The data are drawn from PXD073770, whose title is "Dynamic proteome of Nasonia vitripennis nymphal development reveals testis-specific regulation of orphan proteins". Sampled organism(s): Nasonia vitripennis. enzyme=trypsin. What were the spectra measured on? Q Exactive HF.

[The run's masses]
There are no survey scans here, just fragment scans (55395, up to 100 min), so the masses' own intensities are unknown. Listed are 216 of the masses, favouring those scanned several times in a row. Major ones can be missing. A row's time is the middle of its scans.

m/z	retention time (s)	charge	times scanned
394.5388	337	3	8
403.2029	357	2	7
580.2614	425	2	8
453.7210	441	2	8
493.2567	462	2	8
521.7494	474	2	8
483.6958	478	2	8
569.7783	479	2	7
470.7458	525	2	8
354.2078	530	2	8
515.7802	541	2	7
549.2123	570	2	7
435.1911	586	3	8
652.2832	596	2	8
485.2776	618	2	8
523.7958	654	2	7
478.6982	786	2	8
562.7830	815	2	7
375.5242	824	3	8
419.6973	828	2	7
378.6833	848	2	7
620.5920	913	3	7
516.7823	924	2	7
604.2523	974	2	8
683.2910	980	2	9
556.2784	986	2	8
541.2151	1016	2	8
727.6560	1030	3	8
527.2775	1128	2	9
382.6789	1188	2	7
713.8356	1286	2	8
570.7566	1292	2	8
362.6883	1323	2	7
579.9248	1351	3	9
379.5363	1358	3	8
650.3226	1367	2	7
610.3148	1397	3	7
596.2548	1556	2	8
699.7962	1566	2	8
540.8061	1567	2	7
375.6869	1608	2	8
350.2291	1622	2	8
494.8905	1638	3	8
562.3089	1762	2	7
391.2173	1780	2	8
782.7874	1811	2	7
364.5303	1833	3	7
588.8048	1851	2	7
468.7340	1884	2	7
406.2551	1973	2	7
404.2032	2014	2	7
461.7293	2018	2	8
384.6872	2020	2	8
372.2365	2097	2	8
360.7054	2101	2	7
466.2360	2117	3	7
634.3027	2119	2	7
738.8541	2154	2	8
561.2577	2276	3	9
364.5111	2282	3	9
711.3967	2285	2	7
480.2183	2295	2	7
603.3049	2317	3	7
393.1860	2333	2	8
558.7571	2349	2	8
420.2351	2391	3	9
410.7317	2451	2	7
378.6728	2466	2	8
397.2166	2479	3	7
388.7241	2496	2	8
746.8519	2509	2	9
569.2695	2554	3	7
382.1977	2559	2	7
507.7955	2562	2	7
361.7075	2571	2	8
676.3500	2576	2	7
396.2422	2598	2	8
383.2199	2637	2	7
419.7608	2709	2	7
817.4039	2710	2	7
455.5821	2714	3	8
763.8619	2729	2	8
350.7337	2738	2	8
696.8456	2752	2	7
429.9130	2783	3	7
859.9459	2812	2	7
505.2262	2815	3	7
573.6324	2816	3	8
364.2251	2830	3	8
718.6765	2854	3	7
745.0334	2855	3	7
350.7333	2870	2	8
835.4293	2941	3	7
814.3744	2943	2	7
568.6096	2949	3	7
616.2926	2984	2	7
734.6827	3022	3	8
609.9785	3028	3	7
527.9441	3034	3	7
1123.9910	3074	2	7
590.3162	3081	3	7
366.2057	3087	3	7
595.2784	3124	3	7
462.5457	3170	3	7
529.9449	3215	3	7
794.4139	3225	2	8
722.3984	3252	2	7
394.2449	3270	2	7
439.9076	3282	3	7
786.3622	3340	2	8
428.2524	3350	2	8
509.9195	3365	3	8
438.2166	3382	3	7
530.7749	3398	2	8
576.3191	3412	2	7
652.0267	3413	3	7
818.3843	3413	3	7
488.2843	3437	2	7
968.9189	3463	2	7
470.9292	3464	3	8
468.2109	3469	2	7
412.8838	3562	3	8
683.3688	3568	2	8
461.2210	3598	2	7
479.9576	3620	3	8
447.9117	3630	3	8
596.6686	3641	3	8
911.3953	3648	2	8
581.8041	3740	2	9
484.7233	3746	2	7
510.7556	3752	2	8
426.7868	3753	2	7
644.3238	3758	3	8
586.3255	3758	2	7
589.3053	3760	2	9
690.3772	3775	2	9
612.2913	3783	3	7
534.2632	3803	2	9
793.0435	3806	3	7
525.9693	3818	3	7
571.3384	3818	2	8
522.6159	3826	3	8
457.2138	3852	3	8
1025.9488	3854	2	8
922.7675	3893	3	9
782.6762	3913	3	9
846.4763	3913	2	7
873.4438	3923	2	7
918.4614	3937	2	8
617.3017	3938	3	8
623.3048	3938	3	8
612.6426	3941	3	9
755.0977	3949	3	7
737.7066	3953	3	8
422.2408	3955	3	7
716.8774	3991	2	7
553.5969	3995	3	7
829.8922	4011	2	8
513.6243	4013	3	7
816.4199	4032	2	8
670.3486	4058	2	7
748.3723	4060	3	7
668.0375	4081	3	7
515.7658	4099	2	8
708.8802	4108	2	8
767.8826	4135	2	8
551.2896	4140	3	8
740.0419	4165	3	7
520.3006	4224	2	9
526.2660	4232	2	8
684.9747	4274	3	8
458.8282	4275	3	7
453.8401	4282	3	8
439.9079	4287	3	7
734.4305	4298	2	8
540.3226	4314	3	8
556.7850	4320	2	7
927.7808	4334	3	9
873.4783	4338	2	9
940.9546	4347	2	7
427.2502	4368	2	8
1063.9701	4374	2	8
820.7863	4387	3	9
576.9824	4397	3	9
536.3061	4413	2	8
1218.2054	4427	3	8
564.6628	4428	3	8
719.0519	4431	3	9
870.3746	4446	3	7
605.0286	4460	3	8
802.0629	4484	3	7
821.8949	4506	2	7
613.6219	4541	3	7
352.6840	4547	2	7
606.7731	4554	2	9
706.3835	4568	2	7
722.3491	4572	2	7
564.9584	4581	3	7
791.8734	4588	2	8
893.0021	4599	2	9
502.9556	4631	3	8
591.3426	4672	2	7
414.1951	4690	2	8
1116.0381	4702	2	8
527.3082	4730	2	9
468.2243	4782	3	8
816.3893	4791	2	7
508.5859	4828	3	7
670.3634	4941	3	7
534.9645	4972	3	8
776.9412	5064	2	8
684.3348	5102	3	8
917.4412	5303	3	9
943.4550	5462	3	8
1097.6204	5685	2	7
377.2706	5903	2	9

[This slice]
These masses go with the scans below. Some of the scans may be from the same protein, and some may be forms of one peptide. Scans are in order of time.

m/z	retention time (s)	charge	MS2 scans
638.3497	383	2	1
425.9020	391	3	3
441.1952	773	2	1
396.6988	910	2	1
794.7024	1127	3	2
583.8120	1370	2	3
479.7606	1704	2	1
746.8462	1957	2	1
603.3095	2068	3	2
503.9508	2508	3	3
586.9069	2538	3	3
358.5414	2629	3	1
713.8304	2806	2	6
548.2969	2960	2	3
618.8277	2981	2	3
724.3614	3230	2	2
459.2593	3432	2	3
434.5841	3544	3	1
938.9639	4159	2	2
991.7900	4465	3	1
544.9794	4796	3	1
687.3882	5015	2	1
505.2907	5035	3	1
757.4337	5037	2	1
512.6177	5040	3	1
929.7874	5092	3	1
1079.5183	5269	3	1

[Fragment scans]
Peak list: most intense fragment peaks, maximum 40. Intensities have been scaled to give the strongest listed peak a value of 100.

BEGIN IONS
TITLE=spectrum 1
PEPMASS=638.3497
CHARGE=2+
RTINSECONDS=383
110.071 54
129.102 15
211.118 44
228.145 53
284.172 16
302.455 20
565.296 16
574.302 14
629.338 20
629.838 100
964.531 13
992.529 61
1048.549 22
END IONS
Matched peaks:
284.172  y2
1048.549  y10
228.145  b2
992.529  b10
565.296  b11^2
129.102  y1-18
211.118  b2-17
964.531  a10
629.338  precursor-18^2
629.838  precursor-17^2
110.071  imm. H
Top hit: ARPAPTGQVNHK (high, 90%)
From: CDGSH iron-sulfur domain-containing protein 2 homologue (100117145, A0A7M7LLU7)

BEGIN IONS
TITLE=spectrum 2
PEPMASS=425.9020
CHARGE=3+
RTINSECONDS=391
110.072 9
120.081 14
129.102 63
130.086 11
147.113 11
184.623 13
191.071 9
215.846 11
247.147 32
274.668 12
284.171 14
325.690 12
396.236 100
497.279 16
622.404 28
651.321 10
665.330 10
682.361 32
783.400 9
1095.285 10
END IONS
Matched peaks:
147.113  y1
284.171  y2
497.279  y4
682.361  y6
783.400  y7
396.236  b4
247.147  b5^2
129.102  y1-18
130.086  y1-17
665.330  y6-17
110.072  imm. H
Top hit: ARPAPTGQVNHK (very high, 99%)
From: CDGSH iron-sulfur domain-containing protein 2 homologue (100117145, A0A7M7LLU7)

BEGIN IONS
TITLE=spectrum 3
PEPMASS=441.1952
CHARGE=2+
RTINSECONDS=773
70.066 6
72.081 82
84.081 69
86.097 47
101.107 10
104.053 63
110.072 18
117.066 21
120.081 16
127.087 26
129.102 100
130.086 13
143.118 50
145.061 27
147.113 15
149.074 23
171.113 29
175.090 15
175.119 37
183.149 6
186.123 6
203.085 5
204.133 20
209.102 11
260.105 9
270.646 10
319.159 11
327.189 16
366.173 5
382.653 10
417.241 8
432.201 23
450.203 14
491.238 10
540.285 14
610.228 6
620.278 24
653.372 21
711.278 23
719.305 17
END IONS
Matched peaks:
147.113  y1
204.133  y2
319.159  y3
450.203  y4
610.228  y5
711.278  y6
171.113  b2
129.102  y1-18
130.086  y1-17
186.123  y2-18
382.653  y7-18^2
143.118  a2
72.081  imm. V
84.081  imm. K-17
101.107  imm. K
104.053  imm. M
Top hit: VATC[+57.0215]MDGK (very high, 99%)
From: Rab proteins geranylgeranyltransferase component A (100116455, A0A7M7G2A1)

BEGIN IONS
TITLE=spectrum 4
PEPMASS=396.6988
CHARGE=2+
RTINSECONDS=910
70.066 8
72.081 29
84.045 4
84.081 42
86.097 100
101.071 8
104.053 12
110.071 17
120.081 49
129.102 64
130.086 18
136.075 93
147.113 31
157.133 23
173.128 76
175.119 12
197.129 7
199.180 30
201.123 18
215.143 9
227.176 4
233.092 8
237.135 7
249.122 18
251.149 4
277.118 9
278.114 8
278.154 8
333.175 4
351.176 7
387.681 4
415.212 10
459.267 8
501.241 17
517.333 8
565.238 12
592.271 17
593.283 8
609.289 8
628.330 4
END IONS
Matched peaks: nothing assigned
Top hit: no confident match

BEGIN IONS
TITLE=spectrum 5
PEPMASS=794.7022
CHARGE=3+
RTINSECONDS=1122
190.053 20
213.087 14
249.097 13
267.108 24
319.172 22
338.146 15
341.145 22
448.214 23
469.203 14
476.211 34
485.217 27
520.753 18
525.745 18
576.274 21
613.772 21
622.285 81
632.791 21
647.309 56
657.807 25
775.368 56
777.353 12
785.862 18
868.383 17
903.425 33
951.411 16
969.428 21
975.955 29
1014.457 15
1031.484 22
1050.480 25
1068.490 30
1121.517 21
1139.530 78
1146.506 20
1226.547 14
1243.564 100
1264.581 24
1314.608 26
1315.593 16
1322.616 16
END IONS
Matched peaks:
319.172  y3
448.214  y4
576.274  y5
647.309  y6
775.368  y7
903.425  y8
1031.484  y9
1146.506  y10
1243.564  y11
622.285  y11^2
1314.608  y12
657.807  y12^2
868.383  b8
969.428  b9
485.217  b9^2
1068.490  b10
1139.530  b11
1014.457  y9-17
1226.547  y11-17
613.772  y11-17^2
975.955  y18-17^2
951.411  b9-18
476.211  b9-18^2
1050.480  b10-18
525.745  b10-18^2
1121.517  b11-18
213.087  internal-PD
341.145  internal-PDQ
469.203  internal-PDQQ
Top hit: TPTDSHTQTVAPDQQQAQEGSR (very high, 99%)
From: Rab proteins geranylgeranyltransferase component A (100116455, A0A7M7G2A1)

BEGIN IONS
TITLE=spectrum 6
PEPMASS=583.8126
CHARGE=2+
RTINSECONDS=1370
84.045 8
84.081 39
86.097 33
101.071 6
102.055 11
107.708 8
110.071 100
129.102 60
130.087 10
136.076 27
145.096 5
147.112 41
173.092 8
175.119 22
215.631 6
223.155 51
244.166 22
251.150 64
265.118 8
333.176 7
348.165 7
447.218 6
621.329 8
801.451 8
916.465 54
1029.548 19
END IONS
Matched peaks:
147.112  y1
333.176  y3
447.218  y4
801.451  y8
916.465  y9
1029.548  y10
251.150  b2
621.329  b6
129.102  y1-18
130.087  y1-17
348.165  b3-18
223.155  a2
84.045  imm. E-18
84.081  imm. K-17
86.097  imm. L/I
102.055  imm. E
110.071  imm. H
Top hit: HLDGVVVNGEK (very high, 99%)
From: Rab proteins geranylgeranyltransferase component A (100116455, A0A7M7G2A1)

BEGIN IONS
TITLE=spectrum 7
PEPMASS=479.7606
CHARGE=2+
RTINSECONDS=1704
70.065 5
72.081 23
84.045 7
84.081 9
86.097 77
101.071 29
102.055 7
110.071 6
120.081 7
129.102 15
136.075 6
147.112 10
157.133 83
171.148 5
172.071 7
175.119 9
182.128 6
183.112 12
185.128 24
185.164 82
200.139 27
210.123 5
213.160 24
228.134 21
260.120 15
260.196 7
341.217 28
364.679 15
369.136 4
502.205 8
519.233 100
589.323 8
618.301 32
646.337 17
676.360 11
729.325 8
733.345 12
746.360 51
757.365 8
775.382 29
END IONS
Matched peaks:
175.119  y1
519.233  y4
260.120  y4^2
618.301  y5
746.360  y6
213.160  b2
341.217  b3
502.205  y4-17
364.679  y6-18^2
185.164  a2
200.139  internal-VQ-28
228.134  internal-VQ
70.065  imm. P
72.081  imm. V
84.045  imm. Q-17
86.097  imm. L/I
101.071  imm. Q
Top hit: LVQVPC[+57.0215]SR (very high, 99%)
From: Rab proteins geranylgeranyltransferase component A (100116455, A0A7M7G2A1)

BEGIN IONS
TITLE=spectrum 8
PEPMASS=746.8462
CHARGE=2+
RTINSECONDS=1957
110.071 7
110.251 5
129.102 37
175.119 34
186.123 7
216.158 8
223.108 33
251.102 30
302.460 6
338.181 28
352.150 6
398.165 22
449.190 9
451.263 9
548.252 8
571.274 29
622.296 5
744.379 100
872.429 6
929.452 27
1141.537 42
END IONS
Matched peaks:
175.119  y1
449.190  y3
548.252  y4
744.379  y6
872.429  y7
929.452  y8
1141.537  y10
571.274  y10^2
251.102  b2
352.150  b3
223.108  a2
398.165  internal-PDGQ
Top hit: SYTPDGQPVVC[+57.0215]NR (very high, 99%)
From: Tetraspanin (100121421, A0A7M7INX4)

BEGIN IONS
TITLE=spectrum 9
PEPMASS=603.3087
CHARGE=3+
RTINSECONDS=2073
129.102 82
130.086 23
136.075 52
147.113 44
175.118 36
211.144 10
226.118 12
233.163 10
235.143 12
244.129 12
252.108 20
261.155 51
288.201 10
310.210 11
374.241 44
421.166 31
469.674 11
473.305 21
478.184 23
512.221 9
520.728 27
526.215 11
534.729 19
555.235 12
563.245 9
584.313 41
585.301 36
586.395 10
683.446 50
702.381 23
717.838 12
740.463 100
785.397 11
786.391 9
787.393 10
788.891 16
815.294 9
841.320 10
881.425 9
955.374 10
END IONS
Matched peaks:
147.113  y1
261.155  y2
374.241  y3
473.305  y4
586.395  y5
683.446  y6
740.463  y7
252.108  b2
841.320  b7
421.166  b7^2
955.374  b8
478.184  b8^2
534.729  b9^2
563.245  b10^2
717.838  b13^2
129.102  y1-18
130.086  y1-17
244.129  y2-17
469.674  b8-17^2
526.215  b9-17^2
211.144  internal-PL
310.210  internal-PLV
Top hit: HNKEC[+57.0215]GDNLGPLVINK (very high, 99%)
From: CDGSH iron-sulfur domain-containing protein 2 homologue (100117145, A0A7M7LLU7)

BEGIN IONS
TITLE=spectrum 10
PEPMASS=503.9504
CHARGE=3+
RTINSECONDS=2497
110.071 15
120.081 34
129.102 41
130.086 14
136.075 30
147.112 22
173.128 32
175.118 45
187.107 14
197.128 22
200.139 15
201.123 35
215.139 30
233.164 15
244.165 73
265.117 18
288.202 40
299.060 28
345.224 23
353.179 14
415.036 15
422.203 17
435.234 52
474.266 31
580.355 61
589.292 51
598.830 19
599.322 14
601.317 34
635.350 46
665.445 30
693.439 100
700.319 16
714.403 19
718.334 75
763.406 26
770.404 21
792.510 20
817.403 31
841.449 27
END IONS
Matched peaks:
147.112  y1
841.449  y9
201.123  b2
129.102  y1-18
130.086  y1-17
187.107  y2-17
173.128  a2
110.071  imm. H
Top hit: ISLGQGIAGHVATTGK (high, 90%)
From: Phosphodiesterase (A0A7M7QCE5)
Likely also present: NIRPVIVEDEAVR, 3+, precursor 503.95. Ions: y1 175.118, y3 345.224, y4 474.266, b5 580.355, y5 589.292, b6 693.439, y6 718.334, b7 792.510, y7 817.403

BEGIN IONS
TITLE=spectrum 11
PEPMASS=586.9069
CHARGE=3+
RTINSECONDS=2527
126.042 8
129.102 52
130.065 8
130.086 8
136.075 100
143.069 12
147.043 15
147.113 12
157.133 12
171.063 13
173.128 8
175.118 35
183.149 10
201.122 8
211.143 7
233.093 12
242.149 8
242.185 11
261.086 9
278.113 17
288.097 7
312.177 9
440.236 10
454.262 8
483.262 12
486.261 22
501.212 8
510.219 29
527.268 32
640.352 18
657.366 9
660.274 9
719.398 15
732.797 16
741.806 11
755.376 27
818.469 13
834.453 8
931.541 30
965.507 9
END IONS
Matched peaks: nothing assigned
Top hit: no confident match

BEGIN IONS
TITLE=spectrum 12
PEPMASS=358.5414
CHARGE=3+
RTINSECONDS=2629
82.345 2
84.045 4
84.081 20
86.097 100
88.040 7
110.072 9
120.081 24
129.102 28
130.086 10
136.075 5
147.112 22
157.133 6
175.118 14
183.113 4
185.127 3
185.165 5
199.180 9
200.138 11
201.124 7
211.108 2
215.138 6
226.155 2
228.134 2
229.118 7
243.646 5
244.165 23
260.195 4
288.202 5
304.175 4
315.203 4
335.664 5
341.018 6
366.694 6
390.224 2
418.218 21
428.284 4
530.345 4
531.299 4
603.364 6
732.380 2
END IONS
Matched peaks:
147.112  y1
244.165  y2
315.203  y3
428.284  y4
304.175  b2
418.218  b3
531.299  b4
129.102  y1-18
130.086  y1-17
226.155  y2-18
390.224  a3
157.133  internal-LA-28
185.127  internal-LA
200.138  internal-NI-28
201.124  internal-ID-28
228.134  internal-NI
229.118  internal-ID
84.081  imm. K-17
86.097  imm. L/I
88.040  imm. D
120.081  imm. F
Top hit: RFNIDLAPK (very high, 99%)
From: Rab proteins geranylgeranyltransferase component A (100116455, A0A7M7G2A1)

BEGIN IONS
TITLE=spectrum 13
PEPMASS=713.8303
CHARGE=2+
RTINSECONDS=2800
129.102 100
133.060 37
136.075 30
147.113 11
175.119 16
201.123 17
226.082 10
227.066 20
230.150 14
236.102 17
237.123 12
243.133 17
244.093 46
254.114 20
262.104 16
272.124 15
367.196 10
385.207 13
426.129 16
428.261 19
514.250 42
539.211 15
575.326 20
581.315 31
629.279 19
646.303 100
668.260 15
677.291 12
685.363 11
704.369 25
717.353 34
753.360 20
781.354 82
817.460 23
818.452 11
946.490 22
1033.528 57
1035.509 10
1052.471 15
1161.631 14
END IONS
Matched peaks: nothing assigned
Top hit: unknown
Seems to contain ions of: YTKSELEFPGVR, 2+, precursor 713.37. Ions: y1 175.119, y4 428.261, y5 575.326, y6 704.369, y7 817.460, y9 1033.528, y10 1161.631

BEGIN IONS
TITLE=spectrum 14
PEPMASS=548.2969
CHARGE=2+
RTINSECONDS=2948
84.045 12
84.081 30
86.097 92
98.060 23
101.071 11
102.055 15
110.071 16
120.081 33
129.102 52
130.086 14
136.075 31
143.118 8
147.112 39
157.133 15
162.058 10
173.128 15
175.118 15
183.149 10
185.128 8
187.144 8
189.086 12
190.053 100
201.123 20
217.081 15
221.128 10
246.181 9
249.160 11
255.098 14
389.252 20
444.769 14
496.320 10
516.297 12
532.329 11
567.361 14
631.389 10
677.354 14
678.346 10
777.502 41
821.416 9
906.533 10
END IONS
Matched peaks:
147.112  y1
246.181  y2
496.320  y4
567.361  y5
777.502  y7
389.252  y7^2
906.533  y8
190.053  b1
129.102  y1-18
130.086  y1-17
444.769  y8-18^2
255.098  b2-64
162.058  a1
516.297  precursor-64^2
157.133  internal-IA-28
185.128  internal-IA
631.389  internal-PIAHLV
84.045  imm. E-18
84.081  imm. K-17
86.097  imm. L/I
102.055  imm. E
110.071  imm. H
Top hit: [+42.0106]-M[+15.9949]EPIAHLVK (very high, 99%)
From: CDGSH iron-sulfur domain-containing protein 2 homologue (100117145, A0A7M7LLU7)

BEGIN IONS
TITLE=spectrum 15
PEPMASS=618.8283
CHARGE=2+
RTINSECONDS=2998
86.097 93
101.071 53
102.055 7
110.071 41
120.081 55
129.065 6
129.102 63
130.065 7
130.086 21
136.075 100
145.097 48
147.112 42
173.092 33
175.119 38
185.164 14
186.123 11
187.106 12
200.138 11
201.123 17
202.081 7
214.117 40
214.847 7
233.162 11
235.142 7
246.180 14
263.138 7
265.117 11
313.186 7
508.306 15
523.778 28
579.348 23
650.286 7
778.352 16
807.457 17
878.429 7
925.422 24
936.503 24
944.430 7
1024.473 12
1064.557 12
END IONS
Matched peaks:
147.112  y1
246.180  y2
508.306  y4
579.348  y5
807.457  y7
936.503  y8
1064.557  y9
173.092  b2
129.102  y1-18
130.086  y1-17
523.778  y9-18^2
145.097  a2
235.142  internal-YV-28
263.138  internal-YV
86.097  imm. L/I
101.071  imm. Q
102.055  imm. E
136.075  imm. Y
Top hit: TAQEDLAYVVK (very high, 99%)
From: Rab proteins geranylgeranyltransferase component A (100116455, A0A7M7G2A1)

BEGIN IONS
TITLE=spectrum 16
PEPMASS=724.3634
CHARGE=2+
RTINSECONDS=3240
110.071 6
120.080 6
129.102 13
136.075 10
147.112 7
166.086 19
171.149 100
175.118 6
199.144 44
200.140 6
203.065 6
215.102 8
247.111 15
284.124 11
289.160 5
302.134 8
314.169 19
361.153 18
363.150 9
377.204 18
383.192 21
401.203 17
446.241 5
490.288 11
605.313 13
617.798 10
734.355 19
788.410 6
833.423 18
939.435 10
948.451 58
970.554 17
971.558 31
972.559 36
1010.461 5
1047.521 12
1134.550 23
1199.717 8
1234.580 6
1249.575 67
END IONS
Matched peaks:
147.112  y1
377.204  y3
490.288  y4
605.313  y5
734.355  y6
833.423  y7
948.451  y8
1047.521  y9
1134.550  y10
1249.575  y11
199.144  b2
314.169  b3
401.203  b4
129.102  y1-18
383.192  b4-18
171.149  a2
203.065  internal-DS
215.102  internal-VD
284.124  internal-VDS-18
302.134  internal-VDS
Top hit: VVDSVDVEDITEK (very high, 99%)
From: CDGSH iron-sulfur domain-containing protein 2 homologue (100117145, A0A7M7LLU7)

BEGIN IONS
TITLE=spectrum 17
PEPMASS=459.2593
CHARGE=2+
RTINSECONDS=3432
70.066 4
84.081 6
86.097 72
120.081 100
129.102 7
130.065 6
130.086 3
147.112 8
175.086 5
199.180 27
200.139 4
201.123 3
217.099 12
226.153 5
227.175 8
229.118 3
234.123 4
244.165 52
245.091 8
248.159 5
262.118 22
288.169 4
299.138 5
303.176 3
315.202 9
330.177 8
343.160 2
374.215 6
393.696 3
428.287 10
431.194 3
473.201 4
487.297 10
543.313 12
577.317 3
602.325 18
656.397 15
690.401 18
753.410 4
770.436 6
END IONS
Relative to scan 12, this peptide measures about 156.10 Da lighter. The peaks in common include scan 12's y1, y2, y3 and y4. Moved by the same mass: that scan's b3 to 262.118 (b2 here).
Matched peaks:
147.112  y1
244.165  y2
315.202  y3
428.287  y4
543.313  y5
656.397  y6
770.436  y7
262.118  b2
129.102  y1-18
130.086  y1-17
226.153  y2-18
753.410  y7-17
245.091  b2-17
473.201  b4-17
234.123  a2
201.123  internal-ID-28
229.118  internal-ID
343.160  internal-NID
70.066  imm. P
84.081  imm. K-17
86.097  imm. L/I
120.081  imm. F
Top hit: FNIDLAPK (very high, 99%)
From: Rab proteins geranylgeranyltransferase component A (100116455, A0A7M7G2A1)

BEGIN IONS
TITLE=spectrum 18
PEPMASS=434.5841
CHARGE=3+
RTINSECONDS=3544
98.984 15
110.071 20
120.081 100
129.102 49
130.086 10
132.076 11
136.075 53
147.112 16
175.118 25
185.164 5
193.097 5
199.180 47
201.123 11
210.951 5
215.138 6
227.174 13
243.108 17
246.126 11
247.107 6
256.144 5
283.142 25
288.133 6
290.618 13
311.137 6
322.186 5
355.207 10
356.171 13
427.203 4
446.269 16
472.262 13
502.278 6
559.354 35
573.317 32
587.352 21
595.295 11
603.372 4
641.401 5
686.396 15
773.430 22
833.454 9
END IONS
Matched peaks:
147.112  y1
355.207  y3
502.278  y4
573.317  y5
686.396  y6
833.454  y7
227.174  b2
129.102  y1-18
130.086  y1-17
201.123  y2-17
199.180  a2
243.108  internal-NQ
356.171  internal-AFH
110.071  imm. H
120.081  imm. F
Top hit: LLNQFIAFHAK (very high, 99%)
From: DNA/pantothenate metabolism flavoprotein C-terminal domain-containing protein (A0A7M7QD47)

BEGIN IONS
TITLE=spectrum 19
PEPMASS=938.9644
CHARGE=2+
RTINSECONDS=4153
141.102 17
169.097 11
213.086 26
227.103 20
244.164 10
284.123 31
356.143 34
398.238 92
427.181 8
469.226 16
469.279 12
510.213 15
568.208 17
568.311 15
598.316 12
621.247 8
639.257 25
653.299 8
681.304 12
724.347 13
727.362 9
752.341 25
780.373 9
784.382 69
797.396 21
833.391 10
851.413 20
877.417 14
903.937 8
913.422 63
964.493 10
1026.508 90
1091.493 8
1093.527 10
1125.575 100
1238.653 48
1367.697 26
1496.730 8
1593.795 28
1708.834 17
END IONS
Matched peaks:
244.164  y2
398.238  y4
469.279  y5
598.316  y6
727.362  y7
784.382  y8
913.422  y9
1026.508  y10
1125.575  y11
1238.653  y12
1367.697  y13
1496.730  y14
1593.795  y15
797.396  y15^2
1708.834  y16
169.097  b2
284.123  b3
510.213  b5
639.257  b6
752.341  b7
851.413  b8
964.493  b9
1093.527  b10
621.247  b6-18
833.391  b8-18
141.102  a2
724.347  a7
213.086  internal-PD
227.103  internal-PE
356.143  internal-PEE
427.181  internal-EEAP
469.226  internal-PEEI
681.304  internal-PDPEEI
Top hit: APDPEEIVLEGEEAPGPK (very high, 99%)
From: Rab proteins geranylgeranyltransferase component A (100116455, A0A7M7G2A1)

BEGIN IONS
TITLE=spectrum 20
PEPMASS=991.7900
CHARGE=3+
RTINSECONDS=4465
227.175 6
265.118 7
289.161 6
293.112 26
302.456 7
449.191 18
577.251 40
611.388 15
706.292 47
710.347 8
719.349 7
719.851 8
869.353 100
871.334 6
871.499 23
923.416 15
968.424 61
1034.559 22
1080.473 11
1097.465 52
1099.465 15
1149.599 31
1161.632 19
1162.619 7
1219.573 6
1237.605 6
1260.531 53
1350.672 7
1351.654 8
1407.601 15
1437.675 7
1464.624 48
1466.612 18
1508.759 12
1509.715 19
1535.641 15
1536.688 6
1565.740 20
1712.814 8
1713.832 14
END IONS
Matched peaks:
869.353  y14^2
227.175  b2
611.388  b5
871.499  b7
1034.559  b8
1149.599  b9
1350.672  b11
1437.675  b12
719.349  b12^2
1508.759  b13
1565.740  b14
1712.814  b15
1219.573  b10-17
710.347  b12-18^2
719.851  b12^2 M+1
1713.832  b15 M+1
Top hit: LIIRDPYYDSNSAGFYEVYEQC[+57.0215]DR (high, 90%)
From: Low molecular weight phosphotyrosine protein phosphatase (100122750, A0A7M7J1A7)

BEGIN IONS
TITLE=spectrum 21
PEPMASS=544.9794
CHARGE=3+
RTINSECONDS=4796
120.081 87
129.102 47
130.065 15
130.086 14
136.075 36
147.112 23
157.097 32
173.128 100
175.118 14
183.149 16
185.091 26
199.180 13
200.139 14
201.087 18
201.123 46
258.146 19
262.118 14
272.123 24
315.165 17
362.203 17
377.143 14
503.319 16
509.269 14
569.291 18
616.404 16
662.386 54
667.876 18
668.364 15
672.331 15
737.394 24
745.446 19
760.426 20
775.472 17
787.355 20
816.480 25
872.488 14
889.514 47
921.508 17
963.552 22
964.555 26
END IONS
Matched peaks:
147.112  y1
503.319  y4
616.404  y5
745.446  y6
816.480  y7
963.552  y8
185.091  b2
569.291  b6
668.364  b7
129.102  y1-18
130.086  y1-17
258.146  y2-18
157.097  a2
272.123  internal-AEA
120.081  imm. F
964.555  y8 M+1
Top hit: SPIAEAVFAEIVKEK picked at isotope +2 (high, 90%)
From: Low molecular weight phosphotyrosine protein phosphatase (100122750, A0A7M7J1A7)

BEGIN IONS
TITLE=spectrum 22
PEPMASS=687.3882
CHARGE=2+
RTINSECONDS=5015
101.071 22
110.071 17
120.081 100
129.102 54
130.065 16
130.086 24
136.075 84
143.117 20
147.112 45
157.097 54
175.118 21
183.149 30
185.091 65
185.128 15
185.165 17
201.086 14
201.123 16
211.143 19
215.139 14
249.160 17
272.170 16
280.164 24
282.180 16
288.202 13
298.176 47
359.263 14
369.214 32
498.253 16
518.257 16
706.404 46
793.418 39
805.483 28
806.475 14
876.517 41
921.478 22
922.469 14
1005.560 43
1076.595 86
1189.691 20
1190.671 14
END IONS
Matched peaks:
147.112  y1
359.263  y3
706.404  y6
805.483  y7
876.517  y8
1005.560  y9
1076.595  y10
1189.691  y11
185.091  b2
298.176  b3
369.214  b4
498.253  b5
129.102  y1-18
130.086  y1-17
280.164  b3-18
157.097  a2
183.149  internal-PI-28
185.128  internal-IA
201.086  internal-AE
211.143  internal-PI
282.180  internal-PIA
120.081  imm. F
Top hit: SPIAEAVFAEIVK (very high, 99%)
From: Low molecular weight phosphotyrosine protein phosphatase (100122750, A0A7M7J1A7)

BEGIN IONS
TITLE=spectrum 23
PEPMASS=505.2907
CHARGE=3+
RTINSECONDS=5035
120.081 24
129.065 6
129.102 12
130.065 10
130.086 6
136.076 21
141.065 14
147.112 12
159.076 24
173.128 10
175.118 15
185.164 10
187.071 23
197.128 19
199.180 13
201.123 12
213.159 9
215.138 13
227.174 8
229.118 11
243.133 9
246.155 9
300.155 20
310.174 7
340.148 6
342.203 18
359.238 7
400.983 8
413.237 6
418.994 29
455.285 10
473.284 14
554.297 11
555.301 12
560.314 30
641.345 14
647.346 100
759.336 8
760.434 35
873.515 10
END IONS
Matched peaks:
175.118  y1
246.155  y2
359.238  y3
473.284  y4
560.314  y5
647.346  y6
760.434  y7
873.515  y8
187.071  b2
300.155  b3
641.345  b6
159.076  a2
173.128  internal-IS-28
185.164  internal-LV-28
199.180  internal-LL-28
201.123  internal-IS
213.159  internal-LV
215.138  internal-EL-28
227.174  internal-LL
229.118  internal-VE
243.133  internal-EL
342.203  internal-ELV
455.285  internal-LVEL
Top hit: GELVELLISSNIAR (very high, 99%)
From: Rab proteins geranylgeranyltransferase component A (100116455, A0A7M7G2A1)

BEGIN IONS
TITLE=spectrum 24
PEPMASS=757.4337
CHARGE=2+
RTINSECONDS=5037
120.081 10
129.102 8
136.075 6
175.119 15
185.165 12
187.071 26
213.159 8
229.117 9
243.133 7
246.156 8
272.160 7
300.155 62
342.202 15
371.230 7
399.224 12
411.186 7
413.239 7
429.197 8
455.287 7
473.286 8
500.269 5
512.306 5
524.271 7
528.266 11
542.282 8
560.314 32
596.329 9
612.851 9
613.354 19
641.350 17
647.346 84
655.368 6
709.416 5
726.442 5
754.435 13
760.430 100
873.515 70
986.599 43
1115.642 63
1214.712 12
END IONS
Same neutral mass as scan 23, at another charge and at about the same time. The peaks in common include scan 23's b6, y1, y2, y4, y5, y6, y7 and y8.
Matched peaks:
175.119  y1
246.156  y2
473.286  y4
560.314  y5
647.346  y6
760.430  y7
873.515  y8
986.599  y9
1115.642  y10
1214.712  y11
187.071  b2
300.155  b3
399.224  b4
528.266  b5
641.350  b6
754.435  b7
272.160  a3
371.230  a4
500.269  a5
613.354  a6
726.442  a7
185.165  internal-LV-28
213.159  internal-LV
229.117  internal-VE
243.133  internal-EL
342.202  internal-ELV
455.287  internal-LVEL
Top hit: GELVELLISSNIAR (very high, 99%)
From: Rab proteins geranylgeranyltransferase component A (100116455, A0A7M7G2A1)

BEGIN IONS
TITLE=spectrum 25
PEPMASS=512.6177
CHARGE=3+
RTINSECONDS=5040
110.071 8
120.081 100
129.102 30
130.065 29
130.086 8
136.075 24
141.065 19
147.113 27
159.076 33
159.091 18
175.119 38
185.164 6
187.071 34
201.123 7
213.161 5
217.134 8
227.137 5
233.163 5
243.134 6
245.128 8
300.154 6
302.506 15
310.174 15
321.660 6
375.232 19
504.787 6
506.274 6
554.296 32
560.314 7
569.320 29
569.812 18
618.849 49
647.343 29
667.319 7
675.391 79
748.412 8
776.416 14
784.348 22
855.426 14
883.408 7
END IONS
Compared with scan 24, this peptide measures about 21.98 Da heavier. Shared peaks include that scan's b2, b3, y1, y5 and y6. Shifted by that mass: scan 24's b7 to 776.416.
Matched peaks:
175.119  y1
560.314  y5
647.343  y6
569.320  y10^2
618.849  y11^2
675.391  y12^2
187.071  b2
300.154  b3
776.416  b7
159.076  a2
Top hit: GELVELLISSNIAR plus a sodium ion in place of a proton (+21.982 Da), site not determined (high, 90%)
From: Rab proteins geranylgeranyltransferase component A (100116455, A0A7M7G2A1)

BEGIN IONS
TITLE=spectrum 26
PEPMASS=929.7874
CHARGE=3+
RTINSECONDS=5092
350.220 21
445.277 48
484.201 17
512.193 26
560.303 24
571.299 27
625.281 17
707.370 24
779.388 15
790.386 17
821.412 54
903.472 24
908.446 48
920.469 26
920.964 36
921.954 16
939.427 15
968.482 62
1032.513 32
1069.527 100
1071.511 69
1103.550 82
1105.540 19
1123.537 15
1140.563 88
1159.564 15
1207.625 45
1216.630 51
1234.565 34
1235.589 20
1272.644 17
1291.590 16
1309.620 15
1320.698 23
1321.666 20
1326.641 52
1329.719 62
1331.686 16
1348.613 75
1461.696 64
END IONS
Matched peaks:
445.277  y4
560.303  y5
707.370  y6
821.412  y7
968.482  y8
1069.527  y9
1140.563  y10
1326.641  y11
350.220  b3
908.446  b8
1071.511  b9
1234.565  b10
1291.590  b11
1348.613  b12
1461.696  b13
1123.537  y10-17
1309.620  y11-17
Top hit: VLHLDSNEYYGGLWATFNFDGLQK (very high, 99%)
From: Rab proteins geranylgeranyltransferase component A (100116455, A0A7M7G2A1)
Likely also present: QEDGVLIAEIDLNLC[+57.0215]R, 2+, precursor 929.47. Ions: y6 790.386, y7 903.472, y8 1032.513, y9 1103.550, y10 1216.630, y11 1329.719

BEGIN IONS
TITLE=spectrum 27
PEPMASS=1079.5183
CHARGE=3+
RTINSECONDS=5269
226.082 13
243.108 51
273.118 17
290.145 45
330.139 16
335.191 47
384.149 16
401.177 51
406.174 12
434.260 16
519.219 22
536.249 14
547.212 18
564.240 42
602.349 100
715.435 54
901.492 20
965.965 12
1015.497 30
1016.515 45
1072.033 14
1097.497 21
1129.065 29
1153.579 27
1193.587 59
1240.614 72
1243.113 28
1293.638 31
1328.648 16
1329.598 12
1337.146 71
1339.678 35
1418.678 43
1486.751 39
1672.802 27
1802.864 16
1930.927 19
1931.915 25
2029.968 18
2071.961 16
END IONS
Matched peaks:
335.191  y3
434.260  y4
602.349  y6
715.435  y7
901.492  y9
1016.515  y10
1153.579  y11
1240.614  y12
1339.678  y13
1486.751  y14
1672.802  y15
1930.927  y17
965.965  y17^2
2029.968  y18
1015.497  y18^2
1072.033  y19^2
1129.065  y20^2
1193.587  y21^2
1243.113  y22^2
1293.638  y23^2
1337.146  y24^2
1418.678  y25^2
273.118  b3
401.177  b4
564.240  b5
1328.648  y24-17^2
384.149  b4-17
547.212  b5-17
536.249  a5
243.108  internal-NQ
330.139  internal-SNQ
406.174  internal-NQY
1931.915  y17 M+1
Top hit: ASNQYSTVENIVEEWFVSHDADLPAVSTK (very high, 99%)
From: Rab proteins geranylgeranyltransferase component A (100116455, A0A7M7G2A1)

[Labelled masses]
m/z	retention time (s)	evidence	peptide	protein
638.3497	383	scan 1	ARPAPTGQVNHK	CDGSH iron-sulfur domain-containing protein 2 homologue (A0A7M7LLU7)
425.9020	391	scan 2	ARPAPTGQVNHK	CDGSH iron-sulfur domain-containing protein 2 homologue (A0A7M7LLU7)
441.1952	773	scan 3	VATC[+57.0215]MDGK	Rab proteins geranylgeranyltransferase component A (A0A7M7G2A1)
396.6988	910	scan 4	unknown	-
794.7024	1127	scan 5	TPTDSHTQTVAPDQQQAQEGSR	Rab proteins geranylgeranyltransferase component A (A0A7M7G2A1)
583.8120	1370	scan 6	HLDGVVVNGEK	Rab proteins geranylgeranyltransferase component A (A0A7M7G2A1)
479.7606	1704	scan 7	LVQVPC[+57.0215]SR	Rab proteins geranylgeranyltransferase component A (A0A7M7G2A1)
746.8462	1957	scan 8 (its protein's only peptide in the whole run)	SYTPDGQPVVC[+57.0215]NR	Tetraspanin (A0A7M7INX4) (rests on one peptide)
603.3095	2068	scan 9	HNKEC[+57.0215]GDNLGPLVINK	CDGSH iron-sulfur domain-containing protein 2 homologue (A0A7M7LLU7)
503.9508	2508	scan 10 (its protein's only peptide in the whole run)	ISLGQGIAGHVATTGK	Phosphodiesterase (A0A7M7QCE5) (rests on one peptide)
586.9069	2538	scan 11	unknown	-
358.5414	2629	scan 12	RFNIDLAPK	Rab proteins geranylgeranyltransferase component A (A0A7M7G2A1)
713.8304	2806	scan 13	unknown	-
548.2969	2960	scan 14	[+42.0106]-M[+15.9949]EPIAHLVK	CDGSH iron-sulfur domain-containing protein 2 homologue (A0A7M7LLU7)
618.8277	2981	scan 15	TAQEDLAYVVK	Rab proteins geranylgeranyltransferase component A (A0A7M7G2A1)
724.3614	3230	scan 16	VVDSVDVEDITEK	CDGSH iron-sulfur domain-containing protein 2 homologue (A0A7M7LLU7)
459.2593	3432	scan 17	FNIDLAPK	Rab proteins geranylgeranyltransferase component A (A0A7M7G2A1)
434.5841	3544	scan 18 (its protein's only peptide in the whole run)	LLNQFIAFHAK	DNA/pantothenate metabolism flavoprotein C-terminal domain-containing protein (A0A7M7QD47) (rests on one peptide)
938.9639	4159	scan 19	APDPEEIVLEGEEAPGPK	Rab proteins geranylgeranyltransferase component A (A0A7M7G2A1)
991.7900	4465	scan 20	LIIRDPYYDSNSAGFYEVYEQC[+57.0215]DR	Low molecular weight phosphotyrosine protein phosphatase (A0A7M7J1A7)
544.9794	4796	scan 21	SPIAEAVFAEIVKEK picked at isotope +2	Low molecular weight phosphotyrosine protein phosphatase (A0A7M7J1A7)
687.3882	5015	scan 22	SPIAEAVFAEIVK	Low molecular weight phosphotyrosine protein phosphatase (A0A7M7J1A7)
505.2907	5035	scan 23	GELVELLISSNIAR	Rab proteins geranylgeranyltransferase component A (A0A7M7G2A1)
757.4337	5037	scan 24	GELVELLISSNIAR	Rab proteins geranylgeranyltransferase component A (A0A7M7G2A1)
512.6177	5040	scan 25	GELVELLISSNIAR, carrying a sodium ion in place of a proton (+21.982 Da) at an undetermined site	Rab proteins geranylgeranyltransferase component A (A0A7M7G2A1)
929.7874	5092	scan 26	VLHLDSNEYYGGLWATFNFDGLQK	Rab proteins geranylgeranyltransferase component A (A0A7M7G2A1)
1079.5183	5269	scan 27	ASNQYSTVENIVEEWFVSHDADLPAVSTK	Rab proteins geranylgeranyltransferase component A (A0A7M7G2A1)

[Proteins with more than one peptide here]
- Scans 1, 2, 9, 14 and 16: 4 peptides of CDGSH iron-sulfur domain-containing protein 2 homologue (100117145, A0A7M7LLU7). These scans cover residues 1-9, 61-72, 80-92 and 114-129 of its 131 residues.
- Scans 3, 5, 6, 7, 12, 15, 17, 19, 23, 24, 25, 26 and 27: 11 peptides of Rab proteins geranylgeranyltransferase component A (100116455, A0A7M7G2A1). These scans cover residues 34-57, 85-113, 155-163, 169-182, 192-207, 331-341, 439-449, 464-485 and 558-575 of its 597 residues.
- Scans 20, 21 and 22: 3 peptides of Low molecular weight phosphotyrosine protein phosphatase (100122750, A0A7M7J1A7). These scans cover residues 55-69 and 160-183 of its 193 residues.